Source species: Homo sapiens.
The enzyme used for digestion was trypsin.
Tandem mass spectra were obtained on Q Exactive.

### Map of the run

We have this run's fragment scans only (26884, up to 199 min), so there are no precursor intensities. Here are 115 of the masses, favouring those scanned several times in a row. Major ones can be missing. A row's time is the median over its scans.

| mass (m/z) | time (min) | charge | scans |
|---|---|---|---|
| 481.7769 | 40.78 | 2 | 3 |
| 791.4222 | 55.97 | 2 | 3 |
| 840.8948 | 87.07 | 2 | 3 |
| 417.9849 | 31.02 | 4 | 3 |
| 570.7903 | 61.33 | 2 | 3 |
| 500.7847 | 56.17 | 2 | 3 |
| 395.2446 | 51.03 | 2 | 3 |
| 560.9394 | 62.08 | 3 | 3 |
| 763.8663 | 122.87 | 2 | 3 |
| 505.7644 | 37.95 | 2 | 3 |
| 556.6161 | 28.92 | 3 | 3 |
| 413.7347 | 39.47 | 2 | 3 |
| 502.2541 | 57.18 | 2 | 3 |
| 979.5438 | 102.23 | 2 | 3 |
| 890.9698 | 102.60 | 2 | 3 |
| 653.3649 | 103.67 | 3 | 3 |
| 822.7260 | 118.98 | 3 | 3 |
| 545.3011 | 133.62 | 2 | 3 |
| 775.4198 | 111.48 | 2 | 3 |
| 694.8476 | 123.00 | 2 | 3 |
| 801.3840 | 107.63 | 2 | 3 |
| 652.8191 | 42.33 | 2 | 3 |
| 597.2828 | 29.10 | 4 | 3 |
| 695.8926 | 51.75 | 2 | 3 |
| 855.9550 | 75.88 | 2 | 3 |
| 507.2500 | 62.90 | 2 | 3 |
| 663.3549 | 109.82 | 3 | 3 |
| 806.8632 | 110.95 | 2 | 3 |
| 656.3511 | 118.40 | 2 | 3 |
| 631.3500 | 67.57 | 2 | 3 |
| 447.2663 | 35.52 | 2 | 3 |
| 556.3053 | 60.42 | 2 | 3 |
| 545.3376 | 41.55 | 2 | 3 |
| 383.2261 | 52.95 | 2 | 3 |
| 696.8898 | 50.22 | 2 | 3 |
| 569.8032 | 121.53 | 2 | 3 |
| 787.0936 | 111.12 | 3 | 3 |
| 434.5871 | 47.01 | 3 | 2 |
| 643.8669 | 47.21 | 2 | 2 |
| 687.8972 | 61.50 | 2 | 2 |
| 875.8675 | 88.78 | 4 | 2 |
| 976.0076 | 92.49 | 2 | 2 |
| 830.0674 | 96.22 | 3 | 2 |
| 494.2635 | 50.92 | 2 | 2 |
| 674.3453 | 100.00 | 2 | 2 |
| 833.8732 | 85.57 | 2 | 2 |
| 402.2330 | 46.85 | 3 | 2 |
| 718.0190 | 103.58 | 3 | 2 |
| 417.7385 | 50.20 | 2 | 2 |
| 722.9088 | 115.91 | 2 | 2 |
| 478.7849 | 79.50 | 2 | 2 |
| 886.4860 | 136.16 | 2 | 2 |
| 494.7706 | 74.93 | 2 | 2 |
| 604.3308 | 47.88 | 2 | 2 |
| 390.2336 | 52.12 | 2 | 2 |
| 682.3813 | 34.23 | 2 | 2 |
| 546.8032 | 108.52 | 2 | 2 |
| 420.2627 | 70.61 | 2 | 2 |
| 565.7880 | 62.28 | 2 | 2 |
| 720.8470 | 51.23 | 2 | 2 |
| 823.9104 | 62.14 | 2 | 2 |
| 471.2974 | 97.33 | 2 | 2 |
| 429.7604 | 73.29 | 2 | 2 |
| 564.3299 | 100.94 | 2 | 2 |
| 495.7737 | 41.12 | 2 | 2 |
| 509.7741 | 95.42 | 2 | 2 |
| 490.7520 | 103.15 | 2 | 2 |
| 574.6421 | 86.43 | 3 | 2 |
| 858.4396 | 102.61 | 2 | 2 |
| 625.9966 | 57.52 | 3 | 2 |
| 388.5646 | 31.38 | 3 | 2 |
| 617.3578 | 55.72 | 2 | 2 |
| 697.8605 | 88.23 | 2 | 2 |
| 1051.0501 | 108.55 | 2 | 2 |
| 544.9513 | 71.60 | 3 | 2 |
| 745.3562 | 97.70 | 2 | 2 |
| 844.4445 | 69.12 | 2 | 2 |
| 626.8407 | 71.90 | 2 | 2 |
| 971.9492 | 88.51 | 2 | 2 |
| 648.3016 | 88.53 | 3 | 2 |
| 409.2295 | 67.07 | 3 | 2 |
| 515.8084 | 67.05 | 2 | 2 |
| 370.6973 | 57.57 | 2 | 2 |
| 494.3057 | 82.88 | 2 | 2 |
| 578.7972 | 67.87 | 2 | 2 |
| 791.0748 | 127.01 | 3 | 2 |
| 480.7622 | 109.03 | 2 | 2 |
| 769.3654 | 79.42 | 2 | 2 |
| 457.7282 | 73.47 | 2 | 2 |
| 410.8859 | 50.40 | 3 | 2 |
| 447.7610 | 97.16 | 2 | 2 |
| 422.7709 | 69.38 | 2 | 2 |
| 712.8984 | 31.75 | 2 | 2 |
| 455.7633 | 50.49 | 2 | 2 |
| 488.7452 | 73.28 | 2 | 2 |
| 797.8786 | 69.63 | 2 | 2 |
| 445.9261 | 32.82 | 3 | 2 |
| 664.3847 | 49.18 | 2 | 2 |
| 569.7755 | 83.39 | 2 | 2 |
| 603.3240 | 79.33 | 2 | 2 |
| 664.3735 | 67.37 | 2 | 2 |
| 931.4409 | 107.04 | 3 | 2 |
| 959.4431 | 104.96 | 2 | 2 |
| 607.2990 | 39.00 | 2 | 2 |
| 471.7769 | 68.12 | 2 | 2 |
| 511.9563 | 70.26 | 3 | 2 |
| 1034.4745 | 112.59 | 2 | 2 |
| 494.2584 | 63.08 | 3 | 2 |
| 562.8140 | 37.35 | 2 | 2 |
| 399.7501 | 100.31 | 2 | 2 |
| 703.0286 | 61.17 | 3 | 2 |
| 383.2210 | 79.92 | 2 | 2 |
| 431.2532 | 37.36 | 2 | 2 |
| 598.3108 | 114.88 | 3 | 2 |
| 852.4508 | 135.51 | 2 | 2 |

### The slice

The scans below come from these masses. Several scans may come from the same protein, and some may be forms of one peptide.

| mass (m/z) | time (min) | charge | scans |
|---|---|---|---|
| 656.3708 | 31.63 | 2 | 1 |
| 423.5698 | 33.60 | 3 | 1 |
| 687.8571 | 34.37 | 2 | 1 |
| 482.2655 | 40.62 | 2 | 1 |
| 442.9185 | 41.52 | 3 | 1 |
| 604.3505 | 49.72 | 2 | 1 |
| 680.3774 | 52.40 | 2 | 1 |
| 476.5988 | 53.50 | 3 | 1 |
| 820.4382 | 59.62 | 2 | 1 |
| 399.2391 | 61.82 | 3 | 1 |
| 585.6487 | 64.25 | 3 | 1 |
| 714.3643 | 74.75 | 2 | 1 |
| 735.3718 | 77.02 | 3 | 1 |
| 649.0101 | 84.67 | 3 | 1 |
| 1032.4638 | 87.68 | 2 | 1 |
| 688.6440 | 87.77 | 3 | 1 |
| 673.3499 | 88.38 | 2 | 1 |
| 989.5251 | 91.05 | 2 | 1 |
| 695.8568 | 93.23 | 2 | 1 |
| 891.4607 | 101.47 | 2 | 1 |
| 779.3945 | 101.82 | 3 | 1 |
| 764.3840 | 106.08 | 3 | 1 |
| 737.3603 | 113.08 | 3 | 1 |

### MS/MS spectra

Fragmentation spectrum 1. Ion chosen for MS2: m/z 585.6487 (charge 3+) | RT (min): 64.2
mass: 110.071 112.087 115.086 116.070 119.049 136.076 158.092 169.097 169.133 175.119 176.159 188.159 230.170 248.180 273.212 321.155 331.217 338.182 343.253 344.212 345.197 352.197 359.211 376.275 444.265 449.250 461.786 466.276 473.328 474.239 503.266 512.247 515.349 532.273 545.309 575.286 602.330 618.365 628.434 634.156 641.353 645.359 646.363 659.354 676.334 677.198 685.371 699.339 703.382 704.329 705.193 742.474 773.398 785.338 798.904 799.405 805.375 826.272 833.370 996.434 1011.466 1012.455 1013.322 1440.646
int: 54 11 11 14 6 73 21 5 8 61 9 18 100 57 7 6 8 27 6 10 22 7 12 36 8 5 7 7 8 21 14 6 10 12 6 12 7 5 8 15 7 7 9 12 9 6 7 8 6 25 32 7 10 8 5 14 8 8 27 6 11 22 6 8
Call: unknown

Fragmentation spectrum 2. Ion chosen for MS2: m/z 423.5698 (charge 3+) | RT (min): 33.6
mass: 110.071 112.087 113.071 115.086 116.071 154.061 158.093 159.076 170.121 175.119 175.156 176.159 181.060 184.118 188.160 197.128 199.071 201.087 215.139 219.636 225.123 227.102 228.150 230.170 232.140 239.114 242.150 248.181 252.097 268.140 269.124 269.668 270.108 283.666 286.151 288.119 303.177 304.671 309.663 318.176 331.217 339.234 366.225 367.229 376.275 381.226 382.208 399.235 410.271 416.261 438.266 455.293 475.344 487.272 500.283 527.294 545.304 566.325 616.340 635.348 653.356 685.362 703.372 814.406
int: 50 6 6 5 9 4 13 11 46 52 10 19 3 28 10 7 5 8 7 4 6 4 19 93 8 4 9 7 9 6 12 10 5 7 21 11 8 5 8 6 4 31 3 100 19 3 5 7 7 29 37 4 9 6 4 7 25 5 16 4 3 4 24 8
Call: (+229.16)-HAQSAELQR
Estimated confidence: 0.99
Lower-ranked matches: n/a
Source protein: Arginine-glutamic acid dipeptide repeats protein (RERE, Q9P2R6) (or a close relative)
Assigned peaks: {"imm(H)": 110.071, "imm(R-NH3)": 112.087, "y1-NH3": 158.093, "int(SA)": 159.076, "y1": 175.119, "b1²⁺": 184.118, "int(AE)": 201.087, "b2²⁺": 219.636, "cleaved tag": 230.170, "int(LQ)": 242.150, "int(SAE-H2O)": 270.108, "b3²⁺": 283.666, "y2-NH3": 286.151, "int(SAE)": 288.119, "y2": 303.177, "b4-H2O²⁺": 318.176, "a1": 339.234, "b1": 367.229, "y3-NH3": 399.235, "a2": 410.271, "y3": 416.261, "b2": 438.266, "y4-H2O": 527.294, "y4": 545.304, "b3": 566.325, "y5": 616.340, "b4-H2O": 635.348, "b4": 653.356, "y6-H2O": 685.362, "y6": 703.372, "y7-NH3": 814.406}

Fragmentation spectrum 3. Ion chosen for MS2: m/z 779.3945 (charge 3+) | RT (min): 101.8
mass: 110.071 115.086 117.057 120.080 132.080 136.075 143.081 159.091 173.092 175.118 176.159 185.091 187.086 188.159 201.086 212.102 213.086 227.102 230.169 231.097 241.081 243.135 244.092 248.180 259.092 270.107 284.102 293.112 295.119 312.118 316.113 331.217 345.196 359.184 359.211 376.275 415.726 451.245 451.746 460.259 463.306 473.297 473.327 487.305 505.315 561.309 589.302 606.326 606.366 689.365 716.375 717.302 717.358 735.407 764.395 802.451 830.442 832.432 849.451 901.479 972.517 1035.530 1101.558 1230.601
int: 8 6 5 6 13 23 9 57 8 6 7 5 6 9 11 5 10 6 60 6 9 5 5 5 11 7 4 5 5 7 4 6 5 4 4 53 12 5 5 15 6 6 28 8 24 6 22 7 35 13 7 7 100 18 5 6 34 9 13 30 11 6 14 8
Call: (+229.16)-TEEQIAAEEAWNETEK(+229.16)
Estimated confidence: 0.99
Lower-ranked matches: n/a
Source protein: Unconventional myosin-XVIIIa (MYO18A, Q92614)
Assigned peaks: {"int(AA-CO)": 115.086, "int(AA)": 143.081, "imm(W)": 159.091, "int(AE-CO)": 173.092, "int(AE)": 201.086, "int(ET-H2O)": 213.086, "cleaved tag": 230.169, "int(ET)": 231.097, "int(EE-H2O)": 241.081, "int(NE)": 244.092, "int(EE)": 259.092, "b1": 331.217, "y1": 376.275, "b2": 460.259, "y2-H2O": 487.305, "y2": 505.315, "a3": 561.309, "b3": 589.302, "y3": 606.366, "a4": 689.365, "b4": 717.358, "y4": 735.407, "a5": 802.451, "b5": 830.442, "y5": 849.451, "b6": 901.479, "b7": 972.517, "y6": 1035.530, "b8": 1101.558, "b9": 1230.601}

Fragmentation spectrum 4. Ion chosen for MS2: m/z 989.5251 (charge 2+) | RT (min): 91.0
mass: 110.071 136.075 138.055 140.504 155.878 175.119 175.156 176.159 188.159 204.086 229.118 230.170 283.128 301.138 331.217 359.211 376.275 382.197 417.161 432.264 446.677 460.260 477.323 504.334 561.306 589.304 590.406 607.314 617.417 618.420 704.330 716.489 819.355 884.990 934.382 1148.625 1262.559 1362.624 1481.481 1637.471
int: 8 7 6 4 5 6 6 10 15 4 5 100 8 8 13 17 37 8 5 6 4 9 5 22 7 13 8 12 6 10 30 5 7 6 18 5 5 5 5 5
Call: (+229.16)-ETEN(+0.98)DDLTNVIQK(+229.16)
Estimated confidence: 0.99
Lower-ranked matches: n/a
Source protein: Importin-7 (IPO7, O95373)
Assigned peaks: {"int(DL)": 229.118, "cleaved tag": 230.170, "a1": 331.217, "b1": 359.211, "y1": 376.275, "a2": 432.264, "b2": 460.260, "y2": 504.334, "a3": 561.306, "b3": 589.304, "y3": 617.417, "b4": 704.330, "y4": 716.489, "b5": 819.355, "b6": 934.382, "b9": 1262.559}

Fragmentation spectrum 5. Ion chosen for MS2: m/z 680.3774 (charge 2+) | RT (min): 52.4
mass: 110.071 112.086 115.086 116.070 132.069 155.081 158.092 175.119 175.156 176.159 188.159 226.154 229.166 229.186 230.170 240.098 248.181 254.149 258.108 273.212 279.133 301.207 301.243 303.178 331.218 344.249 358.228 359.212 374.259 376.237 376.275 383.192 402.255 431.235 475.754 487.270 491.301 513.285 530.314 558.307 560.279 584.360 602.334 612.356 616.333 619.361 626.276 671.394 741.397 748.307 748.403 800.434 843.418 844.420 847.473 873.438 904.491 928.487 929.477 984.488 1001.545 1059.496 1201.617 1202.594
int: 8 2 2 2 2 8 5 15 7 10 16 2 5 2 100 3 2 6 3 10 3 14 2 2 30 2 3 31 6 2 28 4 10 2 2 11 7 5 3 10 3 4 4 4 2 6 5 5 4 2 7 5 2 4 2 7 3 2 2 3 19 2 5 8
Call: (+229.16)-EPGVEQDK(+229.16)
Estimated confidence: 0.99
Lower-ranked matches: n/a
Source protein: Discoidin, CUB and LCCL domain-containing protein 2 (DCBLD2, Q96PD2)
Assigned peaks: {"cleaved tag": 230.170, "int(PGV)": 254.149, "a1": 331.218, "b1": 359.212, "y1": 376.275, "int(PGVE)": 383.192, "y2": 491.301, "b3": 513.285, "a4": 584.360, "y3-NH3": 602.334, "b4": 612.356, "y3": 619.361, "int(PGVEQD)": 626.276, "b5": 741.397, "y4": 748.403, "y5": 847.473, "y6": 904.491, "b7": 984.488, "y7": 1001.545}

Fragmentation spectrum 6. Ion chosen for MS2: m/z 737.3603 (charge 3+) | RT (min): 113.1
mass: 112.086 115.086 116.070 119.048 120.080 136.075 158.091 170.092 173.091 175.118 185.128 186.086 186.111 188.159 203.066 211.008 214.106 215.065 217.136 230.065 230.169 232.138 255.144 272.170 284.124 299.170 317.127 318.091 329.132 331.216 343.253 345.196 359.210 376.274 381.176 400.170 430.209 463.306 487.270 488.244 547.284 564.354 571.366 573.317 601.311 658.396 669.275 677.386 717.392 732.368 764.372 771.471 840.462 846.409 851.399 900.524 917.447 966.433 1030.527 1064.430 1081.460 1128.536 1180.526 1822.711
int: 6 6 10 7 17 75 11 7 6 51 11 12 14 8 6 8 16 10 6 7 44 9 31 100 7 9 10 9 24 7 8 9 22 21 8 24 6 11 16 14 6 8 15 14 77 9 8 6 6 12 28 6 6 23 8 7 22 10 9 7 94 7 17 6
Call: (+229.16)-EQNYSDDVLANMISEPR
Estimated confidence: 0.99
Lower-ranked matches: n/a
Source protein: Amyloid-beta precursor protein (APP, P05067)
Assigned peaks: {"imm(R-NH3)": 112.086, "imm(Y)": 136.075, "y1-NH3": 158.091, "y1": 175.118, "int(LA)": 185.128, "int(AN)": 186.086, "int(SD)": 203.066, "cleaved tag": 230.169, "y2-NH3": 255.144, "y2": 272.170, "int(LAN)": 299.170, "int(ANM)": 317.127, "int(SDD)": 318.091, "a1": 331.216, "b1": 359.210, "int(LANM)": 430.209, "b2": 487.270, "y4": 488.244, "a3": 573.317, "b3": 601.311, "y6": 732.368, "b4": 764.372, "y7": 846.409, "b5": 851.399, "y8": 917.447, "b6": 966.433, "y9": 1030.527, "b7-NH3": 1064.430, "b7": 1081.460, "b8": 1180.526}

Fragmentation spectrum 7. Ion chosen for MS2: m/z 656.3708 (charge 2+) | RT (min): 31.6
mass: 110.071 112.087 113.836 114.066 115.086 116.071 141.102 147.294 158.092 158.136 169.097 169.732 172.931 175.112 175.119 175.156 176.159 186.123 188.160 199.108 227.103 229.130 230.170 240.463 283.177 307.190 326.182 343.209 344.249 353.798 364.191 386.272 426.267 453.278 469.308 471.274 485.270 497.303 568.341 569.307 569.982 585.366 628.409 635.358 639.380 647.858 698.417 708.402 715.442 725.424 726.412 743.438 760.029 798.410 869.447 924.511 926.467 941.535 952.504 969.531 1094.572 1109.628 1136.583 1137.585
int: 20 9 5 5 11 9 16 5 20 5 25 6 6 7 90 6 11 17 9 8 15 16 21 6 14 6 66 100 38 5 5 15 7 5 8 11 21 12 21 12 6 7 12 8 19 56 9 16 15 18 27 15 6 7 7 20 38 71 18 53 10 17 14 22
Call: (+229.16)-RGAAASPEPAR
Estimated confidence: 0.99
Lower-ranked matches: n/a
Source protein: Matrix-remodeling-associated protein 7 (MXRA7, P84157)
Assigned peaks: {"imm(R-NH3)": 112.087, "int(PA-CO)": 141.102, "y1-NH3": 158.092, "int(PA)": 169.097, "y1": 175.119, "int(PE-CO)": 199.108, "int(PE)": 227.103, "y2-NH3": 229.130, "cleaved tag": 230.170, "y3-NH3": 326.182, "y3": 343.209, "y7²⁺": 364.191, "b1": 386.272, "b2-NH3": 426.267, "b8²⁺": 485.270, "b3-NH3": 497.303, "b4-NH3": 568.341, "y5": 569.307, "b4": 585.366, "b5-NH3": 639.380, "prec-NH3²⁺": 647.858, "a6": 715.442, "b6-H2O": 725.424, "b6-NH3": 726.412, "b6": 743.438, "y8": 798.410, "y9": 869.447, "y10": 926.467, "a8": 941.535, "b8-NH3": 952.504, "b8": 969.531}

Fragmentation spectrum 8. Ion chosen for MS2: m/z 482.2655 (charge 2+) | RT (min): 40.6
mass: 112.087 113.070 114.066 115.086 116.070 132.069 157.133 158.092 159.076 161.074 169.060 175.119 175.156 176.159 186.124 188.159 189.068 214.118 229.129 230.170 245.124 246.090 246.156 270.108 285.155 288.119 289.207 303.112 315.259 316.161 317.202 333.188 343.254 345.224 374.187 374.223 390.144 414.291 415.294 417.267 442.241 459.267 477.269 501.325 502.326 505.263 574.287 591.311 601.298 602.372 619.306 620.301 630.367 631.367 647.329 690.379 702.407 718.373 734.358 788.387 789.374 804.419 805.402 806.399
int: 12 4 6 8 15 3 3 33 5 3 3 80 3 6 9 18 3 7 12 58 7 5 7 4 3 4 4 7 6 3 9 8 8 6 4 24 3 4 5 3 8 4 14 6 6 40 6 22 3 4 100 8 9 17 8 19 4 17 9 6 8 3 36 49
Call: (+229.16)-SGMNVAR
Estimated confidence: 0.99
Lower-ranked matches: n/a
Source protein: Pyruvate kinase PKM (PKM, P14618)
Assigned peaks: {"imm(R-NH3)": 112.087, "y1-NH3": 158.092, "int(GM-CO)": 161.074, "y1": 175.119, "int(NV-CO)": 186.124, "int(GM)": 189.068, "int(NV)": 214.118, "y2-NH3": 229.129, "cleaved tag": 230.170, "int(MN)": 246.090, "y2": 246.156, "int(NVA)": 285.155, "a1": 289.207, "int(GMN)": 303.112, "b1": 317.202, "y3": 345.224, "b2": 374.223, "y4-NH3": 442.241, "y4": 459.267, "a3": 477.269, "b3": 505.263, "a4": 591.311, "b4-H2O": 601.298, "b4": 619.306, "y6": 647.329, "a5": 690.379, "b5": 718.373}
Likely co-fragmented peptide: (+229.16)-IASEASR, 2+, precursor 481.78. Ions: y3 333.188, b2 414.291, b3 501.325, y6 620.301, b4 630.367

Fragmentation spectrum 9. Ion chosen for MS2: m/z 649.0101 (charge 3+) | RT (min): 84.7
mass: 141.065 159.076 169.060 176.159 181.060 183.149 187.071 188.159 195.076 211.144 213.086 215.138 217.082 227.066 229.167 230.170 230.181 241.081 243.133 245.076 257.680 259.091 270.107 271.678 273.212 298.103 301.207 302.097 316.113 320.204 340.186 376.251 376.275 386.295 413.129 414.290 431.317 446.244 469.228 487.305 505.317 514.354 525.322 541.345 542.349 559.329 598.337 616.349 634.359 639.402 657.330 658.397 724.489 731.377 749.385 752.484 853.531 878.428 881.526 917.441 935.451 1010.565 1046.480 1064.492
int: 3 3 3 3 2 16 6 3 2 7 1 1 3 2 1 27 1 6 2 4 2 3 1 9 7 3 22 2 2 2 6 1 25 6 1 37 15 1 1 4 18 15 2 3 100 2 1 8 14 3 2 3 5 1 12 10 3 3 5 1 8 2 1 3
Call: (+229.16)-ALQPLEEGEDEEK(+229.16)
Estimated confidence: 0.99
Lower-ranked matches: n/a
Source protein: Major vault protein (MVP, Q14764)
Assigned peaks: {"int(EG-CO)": 159.076, "int(EG-H2O)": 169.060, "int(PL-CO)": 183.149, "int(EG)": 187.071, "int(PL)": 211.144, "int(LE-CO)": 215.138, "int(ED-CO)": 217.082, "int(ED-H2O)": 227.066, "cleaved tag": 230.170, "int(EE-H2O)": 241.081, "int(LE)": 243.133, "int(ED)": 245.076, "int(EE)": 259.091, "a1": 273.212, "int(EEG-H2O)": 298.103, "b1": 301.207, "int(GED)": 302.097, "int(EEG)": 316.113, "int(PLE)": 340.186, "y1": 376.275, "a2": 386.295, "b2": 414.290, "int(PLEE)": 469.228, "y2-H2O": 487.305, "y2": 505.317, "a3": 514.354, "b3-NH3": 525.322, "b3": 542.349, "y3-H2O": 616.349, "y3": 634.359, "b4": 639.402, "a5": 724.489, "y4-H2O": 731.377, "y4": 749.385, "b5": 752.484, "a6": 853.531, "y5": 878.428, "b6": 881.526, "y6-H2O": 917.441, "y6": 935.451, "b7": 1010.565, "y7-H2O": 1046.480, "y7": 1064.492}

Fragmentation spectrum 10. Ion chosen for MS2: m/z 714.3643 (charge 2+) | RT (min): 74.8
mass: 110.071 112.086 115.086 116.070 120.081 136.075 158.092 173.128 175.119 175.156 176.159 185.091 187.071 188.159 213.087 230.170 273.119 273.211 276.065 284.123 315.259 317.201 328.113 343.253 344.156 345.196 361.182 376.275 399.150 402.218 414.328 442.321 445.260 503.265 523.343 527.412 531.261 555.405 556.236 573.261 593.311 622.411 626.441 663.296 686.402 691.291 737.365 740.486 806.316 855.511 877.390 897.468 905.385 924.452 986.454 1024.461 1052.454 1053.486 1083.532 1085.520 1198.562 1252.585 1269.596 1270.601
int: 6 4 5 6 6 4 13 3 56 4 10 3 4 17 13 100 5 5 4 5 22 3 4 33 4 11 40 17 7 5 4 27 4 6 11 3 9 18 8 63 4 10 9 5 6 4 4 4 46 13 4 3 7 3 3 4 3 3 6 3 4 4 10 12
Call: (+229.16)-DGEC(+57.02)DVFK(+229.16)
Estimated confidence: 0.99
Lower-ranked matches: n/a
Source protein: Discoidin, CUB and LCCL domain-containing protein 2 (DCBLD2, Q96PD2)
Assigned peaks: {"imm(F)": 120.081, "cleaved tag": 230.170, "a1": 317.201, "b1": 345.196, "y1": 376.275, "b2": 402.218, "a3": 503.265, "y2": 523.343, "b3": 531.261, "y3": 622.411, "a4": 663.296, "b4": 691.291, "b5": 806.316, "a6": 877.390, "y5": 897.468, "b6": 905.385, "a7": 1024.461, "b7": 1052.454, "y7": 1083.532}
Likely co-fragmented peptide: (+229.16)-IVLANDPDADR, 2+, precursor 714.39. Ions: y1 175.119, y3 361.182, b2 442.321, b3 555.405, y5 573.261, b4 626.441, b5 740.486, b6 855.511, y9 986.454, y10 1085.520

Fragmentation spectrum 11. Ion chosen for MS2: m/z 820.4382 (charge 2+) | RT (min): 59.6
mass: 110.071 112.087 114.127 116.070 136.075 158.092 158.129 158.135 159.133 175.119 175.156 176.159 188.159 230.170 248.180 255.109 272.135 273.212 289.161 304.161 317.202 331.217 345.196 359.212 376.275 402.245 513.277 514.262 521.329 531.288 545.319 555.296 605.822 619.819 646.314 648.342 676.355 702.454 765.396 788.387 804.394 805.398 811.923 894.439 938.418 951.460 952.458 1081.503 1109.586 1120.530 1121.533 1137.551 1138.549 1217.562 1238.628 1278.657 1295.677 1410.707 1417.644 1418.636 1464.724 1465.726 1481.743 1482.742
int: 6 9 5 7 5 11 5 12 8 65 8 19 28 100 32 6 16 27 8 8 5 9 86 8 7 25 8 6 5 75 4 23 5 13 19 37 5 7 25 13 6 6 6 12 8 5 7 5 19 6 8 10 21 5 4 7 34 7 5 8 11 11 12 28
Call: none found

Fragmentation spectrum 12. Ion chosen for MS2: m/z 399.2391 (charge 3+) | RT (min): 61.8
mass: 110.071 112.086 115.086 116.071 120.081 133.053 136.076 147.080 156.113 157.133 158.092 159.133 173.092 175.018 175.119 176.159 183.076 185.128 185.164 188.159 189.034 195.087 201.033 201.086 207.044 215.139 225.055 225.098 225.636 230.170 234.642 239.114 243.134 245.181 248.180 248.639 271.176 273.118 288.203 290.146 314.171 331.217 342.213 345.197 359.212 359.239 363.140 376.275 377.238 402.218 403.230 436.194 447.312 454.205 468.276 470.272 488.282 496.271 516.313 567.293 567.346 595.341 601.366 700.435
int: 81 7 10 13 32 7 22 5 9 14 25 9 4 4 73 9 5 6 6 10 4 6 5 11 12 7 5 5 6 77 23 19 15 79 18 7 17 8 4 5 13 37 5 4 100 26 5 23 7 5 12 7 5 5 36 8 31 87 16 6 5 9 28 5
Call: (+229.16)-EHVIEALR
Estimated confidence: 0.99
Lower-ranked matches: n/a
Source protein: Ribosomal protein uL16-like (RPL10L, Q96L21) (or a close relative)
Assigned peaks: {"imm(H)": 110.071, "imm(R-NH3)": 112.086, "int(AL-CO)": 157.133, "y1-NH3": 158.092, "int(EA-CO)": 173.092, "y1": 175.119, "int(EA-H2O)": 183.076, "int(AL)": 185.128, "int(EA)": 201.086, "int(IE-CO)": 215.139, "cleaved tag": 230.170, "int(IE)": 243.134, "b2²⁺": 248.639, "y2-NH3": 271.176, "y2": 288.203, "int(IEA)": 314.171, "a1": 331.217, "y3-NH3": 342.213, "b1": 359.212, "y3": 359.239, "a2": 468.276, "y4-H2O": 470.272, "y4": 488.282, "b2": 496.271, "a3": 567.346, "b3": 595.341, "y5": 601.366, "y6": 700.435}

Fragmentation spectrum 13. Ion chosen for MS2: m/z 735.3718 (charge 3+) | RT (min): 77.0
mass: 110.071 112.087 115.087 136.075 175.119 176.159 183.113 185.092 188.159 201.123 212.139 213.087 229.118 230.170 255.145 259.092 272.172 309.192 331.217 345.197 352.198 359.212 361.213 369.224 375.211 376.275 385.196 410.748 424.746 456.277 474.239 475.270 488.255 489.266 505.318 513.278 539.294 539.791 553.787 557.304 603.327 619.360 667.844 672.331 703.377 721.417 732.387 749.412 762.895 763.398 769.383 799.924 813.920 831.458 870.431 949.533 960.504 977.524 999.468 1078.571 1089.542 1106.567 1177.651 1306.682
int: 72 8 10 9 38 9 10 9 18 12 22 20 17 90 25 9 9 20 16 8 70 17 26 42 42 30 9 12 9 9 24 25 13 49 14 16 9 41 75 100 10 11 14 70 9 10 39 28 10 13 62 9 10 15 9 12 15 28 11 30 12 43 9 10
Call: (+229.16)-RSFEVEEVETPN(+0.98)STPPR
Estimated confidence: 0.99
Lower-ranked matches: n/a
Source protein: Septin-9 (SEPTIN9, Q9UHD8)
Assigned peaks: {"imm(R-NH3)": 112.087, "y1": 175.119, "int(PN(+0.98)-CO)": 185.092, "int(EV-CO)": 201.123, "int(PN(+0.98))": 213.087, "int(EV)": 229.118, "cleaved tag": 230.170, "y2-NH3": 255.145, "int(EE)": 259.092, "y2": 272.172, "y3-NH3": 352.198, "y3": 369.224, "b4²⁺": 375.211, "y7²⁺": 385.196, "b5²⁺": 424.746, "b2-NH3": 456.277, "b6²⁺": 489.266, "y5-H2O": 539.294, "b7²⁺": 553.787, "y5": 557.304, "b8²⁺": 603.327, "b9²⁺": 667.844, "y6": 672.331, "a4": 721.417, "b4-NH3": 732.387, "b4": 749.412, "y7": 769.383, "b5-NH3": 831.458, "y8": 870.431, "a6": 949.533, "b6-NH3": 960.504, "b6": 977.524, "y9": 999.468, "a7": 1078.571, "b7-NH3": 1089.542, "b7": 1106.567}

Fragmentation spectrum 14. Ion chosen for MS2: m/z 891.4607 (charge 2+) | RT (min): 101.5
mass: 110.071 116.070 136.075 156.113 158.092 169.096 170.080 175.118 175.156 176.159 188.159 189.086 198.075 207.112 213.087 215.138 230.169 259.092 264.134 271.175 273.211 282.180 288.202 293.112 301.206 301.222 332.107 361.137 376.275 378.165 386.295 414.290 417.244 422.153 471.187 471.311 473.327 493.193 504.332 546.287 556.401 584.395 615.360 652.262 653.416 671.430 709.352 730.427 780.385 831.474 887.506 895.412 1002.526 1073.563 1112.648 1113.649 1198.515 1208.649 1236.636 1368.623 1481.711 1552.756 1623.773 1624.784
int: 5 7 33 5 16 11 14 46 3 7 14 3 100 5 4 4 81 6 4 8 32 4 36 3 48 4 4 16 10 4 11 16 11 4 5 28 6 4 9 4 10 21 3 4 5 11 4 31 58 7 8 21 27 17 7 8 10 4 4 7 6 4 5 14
Call: (+229.16)-ALGLSTDDAYEELR
Estimated confidence: 0.99
Lower-ranked matches: n/a
Source protein: Protein TASOR (TASOR, Q9UK61)
Assigned peaks: {"imm(Y)": 136.075, "y1-NH3": 158.092, "y1": 175.118, "int(ST)": 189.086, "cleaved tag": 230.169, "int(EE)": 259.092, "y2-NH3": 271.175, "a1": 273.211, "y2": 288.202, "int(YE)": 293.112, "b1": 301.206, "int(TDD)": 332.107, "a2": 386.295, "b2": 414.290, "y3": 417.244, "int(YEE)": 422.153, "b3": 471.311, "int(AYEE)": 493.193, "y4": 546.287, "a4": 556.401, "b4": 584.395, "b5-H2O": 653.416, "b5": 671.430, "y5": 709.352, "y6": 780.385, "b7": 887.506, "y7": 895.412, "b8": 1002.526, "b9": 1073.563, "y10": 1198.515, "b10": 1236.636, "y12": 1368.623, "y13": 1481.711}

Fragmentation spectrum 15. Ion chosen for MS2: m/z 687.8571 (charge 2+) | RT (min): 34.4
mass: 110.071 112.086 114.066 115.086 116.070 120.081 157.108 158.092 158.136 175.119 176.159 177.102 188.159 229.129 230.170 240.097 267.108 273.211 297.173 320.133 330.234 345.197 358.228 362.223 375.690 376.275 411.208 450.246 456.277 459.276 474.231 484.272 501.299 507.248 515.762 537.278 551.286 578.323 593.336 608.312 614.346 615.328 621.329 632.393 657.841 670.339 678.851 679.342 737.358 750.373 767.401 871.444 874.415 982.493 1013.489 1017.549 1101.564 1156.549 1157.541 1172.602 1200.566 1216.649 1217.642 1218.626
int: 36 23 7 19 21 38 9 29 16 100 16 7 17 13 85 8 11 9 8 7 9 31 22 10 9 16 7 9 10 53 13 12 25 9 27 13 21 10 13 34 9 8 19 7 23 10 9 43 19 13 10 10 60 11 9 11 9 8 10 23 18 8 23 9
Call: (+229.16)-DRHEASGFAR
Estimated confidence: 0.99
Lower-ranked matches: n/a
Source protein: Splicing factor 45 (RBM17, Q96I25)
Assigned peaks: {"imm(H)": 110.071, "imm(R-NH3)": 112.086, "imm(F)": 120.081, "y1-H2O": 157.108, "y1-NH3": 158.092, "y1": 175.119, "y2-NH3": 229.129, "cleaved tag": 230.170, "int(HE)": 267.108, "b1": 345.197, "b5-NH3²⁺": 411.208, "y4": 450.246, "b2-NH3": 484.272, "b2": 501.299, "y9-NH3²⁺": 507.248, "y9²⁺": 515.762, "y5": 537.278, "y6": 608.312, "b3-NH3": 621.329, "prec-H2O²⁺": 678.851, "prec-NH3²⁺": 679.342, "y7": 737.358, "b4-NH3": 750.373, "b4": 767.401, "y8": 874.415, "b7": 982.493, "y9-NH3": 1013.489}

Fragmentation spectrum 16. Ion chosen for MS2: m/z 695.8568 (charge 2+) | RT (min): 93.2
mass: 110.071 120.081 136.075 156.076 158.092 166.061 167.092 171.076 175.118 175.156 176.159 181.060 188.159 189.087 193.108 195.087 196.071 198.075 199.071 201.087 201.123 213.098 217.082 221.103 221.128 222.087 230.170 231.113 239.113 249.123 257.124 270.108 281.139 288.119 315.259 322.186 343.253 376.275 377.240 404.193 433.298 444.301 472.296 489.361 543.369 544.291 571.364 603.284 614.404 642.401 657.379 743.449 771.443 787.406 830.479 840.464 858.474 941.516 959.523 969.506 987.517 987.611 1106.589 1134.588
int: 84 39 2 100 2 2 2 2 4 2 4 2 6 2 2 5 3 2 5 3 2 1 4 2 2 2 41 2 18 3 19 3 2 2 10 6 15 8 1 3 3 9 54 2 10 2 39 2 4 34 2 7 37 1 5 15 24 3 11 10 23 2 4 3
Call: (+229.16)-LEVAESEFTH
Estimated confidence: 0.99
Lower-ranked matches: n/a
Source protein: Phosphatidylinositol 4-phosphate 5-kinase type-1 alpha (PIP5K1A, Q99755)
Assigned peaks: {"imm(H)": 110.071, "imm(F)": 120.081, "y1": 156.076, "int(ES-CO)": 189.087, "int(ES-H2O)": 199.071, "int(AE)": 201.087, "int(ES)": 217.082, "int(FT-CO)": 221.128, "cleaved tag": 230.170, "int(FT-H2O)": 231.113, "y2-H2O": 239.113, "int(FT)": 249.123, "y2": 257.124, "int(AES-H2O)": 270.108, "int(AES)": 288.119, "a1": 315.259, "b1": 343.253, "y3": 404.193, "a2": 444.301, "b2": 472.296, "a3": 543.369, "b3": 571.364, "a4": 614.404, "b4": 642.401, "a5": 743.449, "b5": 771.443, "a6": 830.479, "b6-H2O": 840.464, "b6": 858.474, "a7": 959.523, "b7-H2O": 969.506, "b7": 987.517, "a8": 1106.589, "b8": 1134.588}

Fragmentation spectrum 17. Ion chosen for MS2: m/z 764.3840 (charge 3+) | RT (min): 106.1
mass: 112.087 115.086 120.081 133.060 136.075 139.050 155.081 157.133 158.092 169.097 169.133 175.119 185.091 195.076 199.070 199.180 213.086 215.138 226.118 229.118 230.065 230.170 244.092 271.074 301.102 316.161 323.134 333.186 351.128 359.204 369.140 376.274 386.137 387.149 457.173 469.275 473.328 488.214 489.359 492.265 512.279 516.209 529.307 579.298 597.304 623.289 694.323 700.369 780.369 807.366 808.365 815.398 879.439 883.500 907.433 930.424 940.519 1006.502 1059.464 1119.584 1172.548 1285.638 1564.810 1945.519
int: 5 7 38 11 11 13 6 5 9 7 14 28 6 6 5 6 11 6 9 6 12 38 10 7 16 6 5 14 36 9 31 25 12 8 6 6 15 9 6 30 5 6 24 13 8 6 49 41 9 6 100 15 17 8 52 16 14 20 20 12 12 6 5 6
Call: (+229.16)-FDSN(+0.98)NVVLIEDN(+0.98)GNPVGTR
Estimated confidence: 0.98
Lower-ranked matches: n/a
Source protein: Large ribosomal subunit protein uL14m (MRPL14, Q6P1L8)
Assigned peaks: {"imm(R-NH3)": 112.087, "imm(F)": 120.081, "y1-NH3": 158.092, "y1": 175.119, "cleaved tag": 230.170, "y3-NH3": 316.161, "y3": 333.186, "b2": 492.265, "y5-NH3": 512.279, "y5": 529.307, "b3": 579.298, "b4": 694.323, "y7": 700.369, "a5": 780.369, "b5": 808.365, "y8": 815.398, "a6": 879.439, "b6": 907.433, "y9": 930.424, "b7": 1006.502, "y10": 1059.464, "b8": 1119.584, "y11": 1172.548, "y12": 1285.638}

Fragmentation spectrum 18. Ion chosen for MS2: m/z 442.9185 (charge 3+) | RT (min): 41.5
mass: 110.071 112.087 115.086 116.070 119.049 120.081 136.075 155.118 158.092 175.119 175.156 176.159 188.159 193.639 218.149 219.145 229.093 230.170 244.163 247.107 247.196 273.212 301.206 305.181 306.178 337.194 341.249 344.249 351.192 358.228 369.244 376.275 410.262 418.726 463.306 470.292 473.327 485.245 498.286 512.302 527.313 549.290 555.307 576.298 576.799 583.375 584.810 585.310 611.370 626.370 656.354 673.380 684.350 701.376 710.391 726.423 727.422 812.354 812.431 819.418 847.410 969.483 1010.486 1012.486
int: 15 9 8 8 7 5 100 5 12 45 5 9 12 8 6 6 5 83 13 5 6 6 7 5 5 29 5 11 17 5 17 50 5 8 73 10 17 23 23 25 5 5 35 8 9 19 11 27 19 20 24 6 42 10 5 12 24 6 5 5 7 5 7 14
Call: (+229.16)-REGEYSK(+229.16)
Estimated confidence: 0.99
Lower-ranked matches: n/a
Source protein: Large ribosomal subunit protein uL14m (MRPL14, Q6P1L8)
Assigned peaks: {"imm(R-NH3)": 112.087, "imm(Y)": 136.075, "b1²⁺": 193.639, "cleaved tag": 230.170, "b4²⁺": 351.192, "y1": 376.275, "y2": 463.306, "b2-NH3": 498.286, "b3-NH3": 555.307, "y3": 626.370, "a4": 673.380, "b4-NH3": 684.350, "b4": 701.376, "y5": 812.431, "b5-NH3": 847.410}

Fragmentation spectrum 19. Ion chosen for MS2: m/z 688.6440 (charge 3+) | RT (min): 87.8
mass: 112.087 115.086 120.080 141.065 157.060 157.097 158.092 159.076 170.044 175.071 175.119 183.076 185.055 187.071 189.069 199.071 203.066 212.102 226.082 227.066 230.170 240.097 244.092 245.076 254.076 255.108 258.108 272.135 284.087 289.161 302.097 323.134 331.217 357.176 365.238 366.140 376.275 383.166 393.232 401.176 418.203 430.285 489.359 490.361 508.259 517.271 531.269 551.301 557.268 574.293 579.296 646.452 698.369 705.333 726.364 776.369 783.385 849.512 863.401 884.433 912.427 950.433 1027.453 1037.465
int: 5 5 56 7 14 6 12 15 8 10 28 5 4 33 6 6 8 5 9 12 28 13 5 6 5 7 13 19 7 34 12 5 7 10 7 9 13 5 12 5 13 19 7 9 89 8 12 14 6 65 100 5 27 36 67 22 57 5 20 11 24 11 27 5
Call: (+229.16)-YDAFGEDSSSAMGVENR
Estimated confidence: 0.99
Lower-ranked matches: n/a
Source protein: Nucleolar protein 58 (NOP58, Q9Y2X3)
Assigned peaks: {"imm(R-NH3)": 112.087, "imm(F)": 120.080, "int(SA-H2O)": 141.065, "int(SS-H2O)": 157.060, "int(GV)": 157.097, "y1-NH3": 158.092, "int(SA)": 159.076, "int(SS)": 175.071, "y1": 175.119, "int(DS-H2O)": 185.055, "int(DA)": 187.071, "int(MG)": 189.069, "int(DS)": 203.066, "int(EN-H2O)": 226.082, "int(ED-H2O)": 227.066, "cleaved tag": 230.170, "int(EN)": 244.092, "int(ED)": 245.076, "y2-NH3": 272.135, "int(GED-H2O)": 284.087, "y2": 289.161, "int(GED)": 302.097, "a1": 365.238, "b1": 393.232, "y3-NH3": 401.176, "y3": 418.203, "b2": 508.259, "y4": 517.271, "a3": 551.301, "y5-NH3": 557.268, "y5": 574.293, "b3": 579.296, "a4": 698.369, "y6": 705.333, "b4": 726.364, "y7": 776.369, "b5": 783.385, "y8": 863.401, "a6": 884.433, "b6": 912.427, "y9": 950.433, "b7": 1027.453, "y10": 1037.465}

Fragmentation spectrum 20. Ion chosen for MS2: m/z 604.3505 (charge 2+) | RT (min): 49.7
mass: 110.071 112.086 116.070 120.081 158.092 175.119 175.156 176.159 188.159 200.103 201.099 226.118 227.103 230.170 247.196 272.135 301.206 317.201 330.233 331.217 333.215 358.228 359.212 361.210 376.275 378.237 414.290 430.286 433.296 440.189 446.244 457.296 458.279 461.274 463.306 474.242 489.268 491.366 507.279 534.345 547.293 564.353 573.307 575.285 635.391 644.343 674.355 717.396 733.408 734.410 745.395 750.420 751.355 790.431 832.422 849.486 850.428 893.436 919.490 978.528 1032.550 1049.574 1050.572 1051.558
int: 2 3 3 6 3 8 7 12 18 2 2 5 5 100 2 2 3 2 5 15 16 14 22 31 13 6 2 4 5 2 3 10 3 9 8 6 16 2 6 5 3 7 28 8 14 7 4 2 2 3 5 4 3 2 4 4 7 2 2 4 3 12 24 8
Call: (+229.16)-EVDATSK(+229.16)
Estimated confidence: 0.99
Lower-ranked matches: n/a
Source protein: Protein TASOR (TASOR, Q9UK61) (or a close relative)
Assigned peaks: {"cleaved tag": 230.170, "a1": 331.217, "b1": 359.212, "y1": 376.275, "a2": 430.286, "b2": 458.279, "y2": 463.306, "y3": 564.353, "b3": 573.307, "y4": 635.391, "b4": 644.343, "a5": 717.396, "b5": 745.395, "y5": 750.420, "b6": 832.422, "y6": 849.486}

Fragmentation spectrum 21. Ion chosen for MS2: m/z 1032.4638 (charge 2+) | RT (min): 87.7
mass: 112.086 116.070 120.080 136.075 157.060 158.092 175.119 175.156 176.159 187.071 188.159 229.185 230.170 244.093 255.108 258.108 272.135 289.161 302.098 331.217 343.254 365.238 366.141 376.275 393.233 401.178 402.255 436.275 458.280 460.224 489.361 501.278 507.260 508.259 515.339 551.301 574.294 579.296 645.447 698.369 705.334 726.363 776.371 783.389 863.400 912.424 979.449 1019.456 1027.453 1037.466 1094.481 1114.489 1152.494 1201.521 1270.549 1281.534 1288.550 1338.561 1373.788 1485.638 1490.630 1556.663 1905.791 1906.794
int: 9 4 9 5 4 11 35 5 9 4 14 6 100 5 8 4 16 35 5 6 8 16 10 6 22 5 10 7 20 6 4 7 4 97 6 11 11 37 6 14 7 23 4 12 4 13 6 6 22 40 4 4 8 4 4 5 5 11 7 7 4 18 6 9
The same neutral mass as scan 19, at another charge and at about the same time. Shared peaks include scan 19's b7, y1, y2, y5, y6, y7, y8 and y10.
Call: (+229.16)-YDAFGEDSSSAMGVENR
Estimated confidence: 0.99
Lower-ranked matches: n/a
Source protein: Nucleolar protein 58 (NOP58, Q9Y2X3)
Assigned peaks: {"imm(R-NH3)": 112.086, "imm(F)": 120.080, "imm(Y)": 136.075, "y1-NH3": 158.092, "y1": 175.119, "int(DA)": 187.071, "cleaved tag": 230.170, "int(EN)": 244.093, "y2-NH3": 272.135, "y2": 289.161, "int(GED)": 302.098, "a1": 365.238, "b1": 393.233, "y3-NH3": 401.178, "b2": 508.259, "a3": 551.301, "y5": 574.294, "b3": 579.296, "a4": 698.369, "y6": 705.334, "b4": 726.363, "y7": 776.371, "b5": 783.389, "y8": 863.400, "b6": 912.424, "y10-H2O": 1019.456, "b7": 1027.453, "y10": 1037.466, "b8": 1114.489, "y11": 1152.494, "b9": 1201.521, "b10-H2O": 1270.549, "y12": 1281.534, "b10": 1288.550, "y13": 1338.561, "b12": 1490.630, "y15": 1556.663}

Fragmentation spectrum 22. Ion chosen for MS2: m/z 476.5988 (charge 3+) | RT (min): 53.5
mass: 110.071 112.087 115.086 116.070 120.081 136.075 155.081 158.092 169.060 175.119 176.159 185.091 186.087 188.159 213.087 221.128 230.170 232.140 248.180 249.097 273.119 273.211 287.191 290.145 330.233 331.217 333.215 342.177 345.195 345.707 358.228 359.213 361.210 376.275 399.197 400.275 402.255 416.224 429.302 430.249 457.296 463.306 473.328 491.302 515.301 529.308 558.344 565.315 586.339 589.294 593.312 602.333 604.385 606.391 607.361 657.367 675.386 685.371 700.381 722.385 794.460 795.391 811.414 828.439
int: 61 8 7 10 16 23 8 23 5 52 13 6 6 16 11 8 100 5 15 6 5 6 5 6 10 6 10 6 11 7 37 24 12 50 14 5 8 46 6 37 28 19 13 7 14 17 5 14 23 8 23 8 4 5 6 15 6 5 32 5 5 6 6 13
Call: (+229.16)-QVENAGAIGPSR
Estimated confidence: 0.99
Lower-ranked matches: n/a
Source protein: Septin-9 (SEPTIN9, Q9UHD8)
Assigned peaks: {"imm(R-NH3)": 112.087, "y1-NH3": 158.092, "y1": 175.119, "cleaved tag": 230.170, "a1": 330.233, "y3-NH3": 342.177, "b1": 358.228, "y4-NH3": 399.197, "y4": 416.224, "a2": 429.302, "b2": 457.296, "y5": 529.308, "a3": 558.344, "b3": 586.339, "y7": 657.367, "b4": 700.381, "b6-NH3": 811.414, "b6": 828.439}

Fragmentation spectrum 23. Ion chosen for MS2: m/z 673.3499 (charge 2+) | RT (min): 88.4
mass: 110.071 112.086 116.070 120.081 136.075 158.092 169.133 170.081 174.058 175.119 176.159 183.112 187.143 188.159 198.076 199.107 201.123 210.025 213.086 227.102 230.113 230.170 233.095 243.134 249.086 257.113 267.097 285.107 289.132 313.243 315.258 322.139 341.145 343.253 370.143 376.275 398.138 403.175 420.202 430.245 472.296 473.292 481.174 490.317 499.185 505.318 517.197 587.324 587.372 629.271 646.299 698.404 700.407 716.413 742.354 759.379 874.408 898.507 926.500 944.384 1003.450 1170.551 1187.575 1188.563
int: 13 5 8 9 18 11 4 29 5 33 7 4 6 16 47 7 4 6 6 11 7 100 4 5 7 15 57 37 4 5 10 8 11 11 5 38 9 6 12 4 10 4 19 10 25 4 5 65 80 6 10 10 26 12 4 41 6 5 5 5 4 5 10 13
Call: (+229.16)-LEDLPENMR
Estimated confidence: 0.99
Lower-ranked matches: n/a
Source protein: Protein TASOR (TASOR, Q9UK61)
Assigned peaks: {"imm(R-NH3)": 112.086, "y1-NH3": 158.092, "y1": 175.119, "cleaved tag": 230.170, "y2-NH3": 289.132, "a1": 315.258, "int(PEN)": 341.145, "b1": 343.253, "y3-NH3": 403.175, "y3": 420.202, "b2": 472.296, "b3": 587.324, "y5-NH3": 629.271, "y5": 646.299, "b4": 700.407, "y6-NH3": 742.354, "y6": 759.379, "y7": 874.408, "a6": 898.507, "b6": 926.500, "y8": 1003.450}

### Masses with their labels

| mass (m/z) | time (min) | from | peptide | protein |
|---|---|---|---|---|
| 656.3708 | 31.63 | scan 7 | (+229.16)-RGAAASPEPAR | MXRA7 |
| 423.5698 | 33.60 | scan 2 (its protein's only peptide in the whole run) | (+229.16)-HAQSAELQR | RERE (or a close relative) (rests on one peptide) |
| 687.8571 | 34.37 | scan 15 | (+229.16)-DRHEASGFAR | RBM17 |
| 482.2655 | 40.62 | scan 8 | (+229.16)-SGMNVAR | PKM |
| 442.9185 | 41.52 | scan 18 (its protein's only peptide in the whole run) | (+229.16)-REGEYSK(+229.16) | MRPL14 (rests on one peptide) |
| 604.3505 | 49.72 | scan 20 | (+229.16)-EVDATSK(+229.16) | TASOR (or a close relative) |
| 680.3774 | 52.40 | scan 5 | (+229.16)-EPGVEQDK(+229.16) | DCBLD2 |
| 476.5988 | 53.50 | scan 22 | (+229.16)-QVENAGAIGPSR | SEPTIN9 |
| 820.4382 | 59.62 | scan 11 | unassigned | - |
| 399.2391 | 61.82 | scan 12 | (+229.16)-EHVIEALR | RPL10L (or a close relative) |
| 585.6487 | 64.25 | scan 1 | unassigned | - |
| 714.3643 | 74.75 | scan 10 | (+229.16)-DGEC(+57.02)DVFK(+229.16) | DCBLD2 |
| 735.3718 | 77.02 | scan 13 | (+229.16)-RSFEVEEVETPN(+0.98)STPPR | SEPTIN9 |
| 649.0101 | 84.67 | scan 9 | (+229.16)-ALQPLEEGEDEEK(+229.16) | MVP |
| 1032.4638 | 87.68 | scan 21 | (+229.16)-YDAFGEDSSSAMGVENR | NOP58 |
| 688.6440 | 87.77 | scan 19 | (+229.16)-YDAFGEDSSSAMGVENR | NOP58 |
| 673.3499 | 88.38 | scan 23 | (+229.16)-LEDLPENMR | TASOR |
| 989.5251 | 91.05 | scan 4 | (+229.16)-ETEN(+0.98)DDLTNVIQK(+229.16) | IPO7 |
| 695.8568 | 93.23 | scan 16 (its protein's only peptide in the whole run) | (+229.16)-LEVAESEFTH | PIP5K1A (rests on one peptide) |
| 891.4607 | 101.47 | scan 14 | (+229.16)-ALGLSTDDAYEELR | TASOR |
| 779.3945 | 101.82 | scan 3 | (+229.16)-TEEQIAAEEAWNETEK(+229.16) | MYO18A |
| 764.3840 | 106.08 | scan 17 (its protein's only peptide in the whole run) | (+229.16)-FDSN(+0.98)NVVLIEDN(+0.98)GNPVGTR | MRPL14 (rests on one peptide) |
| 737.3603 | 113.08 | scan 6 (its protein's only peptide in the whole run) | (+229.16)-EQNYSDDVLANMISEPR | APP (rests on one peptide) |

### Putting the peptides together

- Scans 5 and 10: 2 peptides of Discoidin, CUB and LCCL domain-containing protein 2 (DCBLD2, Q96PD2). These scans cover residues 397-404 and 765-772 of its 775 residues.
- Scans 13 and 22: 2 peptides of Septin-9 (SEPTIN9, Q9UHD8). These scans cover residues 29-45 and 118-129 of its 586 residues.
- Scans 14, 20 and 23: 3 peptides of Protein TASOR (TASOR, Q9UK61). These scans cover residues 714-722, 796-809 and 847-853 of its 1670 residues. 1 of the peptides could also come from a close relative.
- Scans 17 and 18: 2 peptides of Large ribosomal subunit protein uL14m (MRPL14, Q6P1L8). These scans cover residues 100-118 and 130-136 of its 145 residues.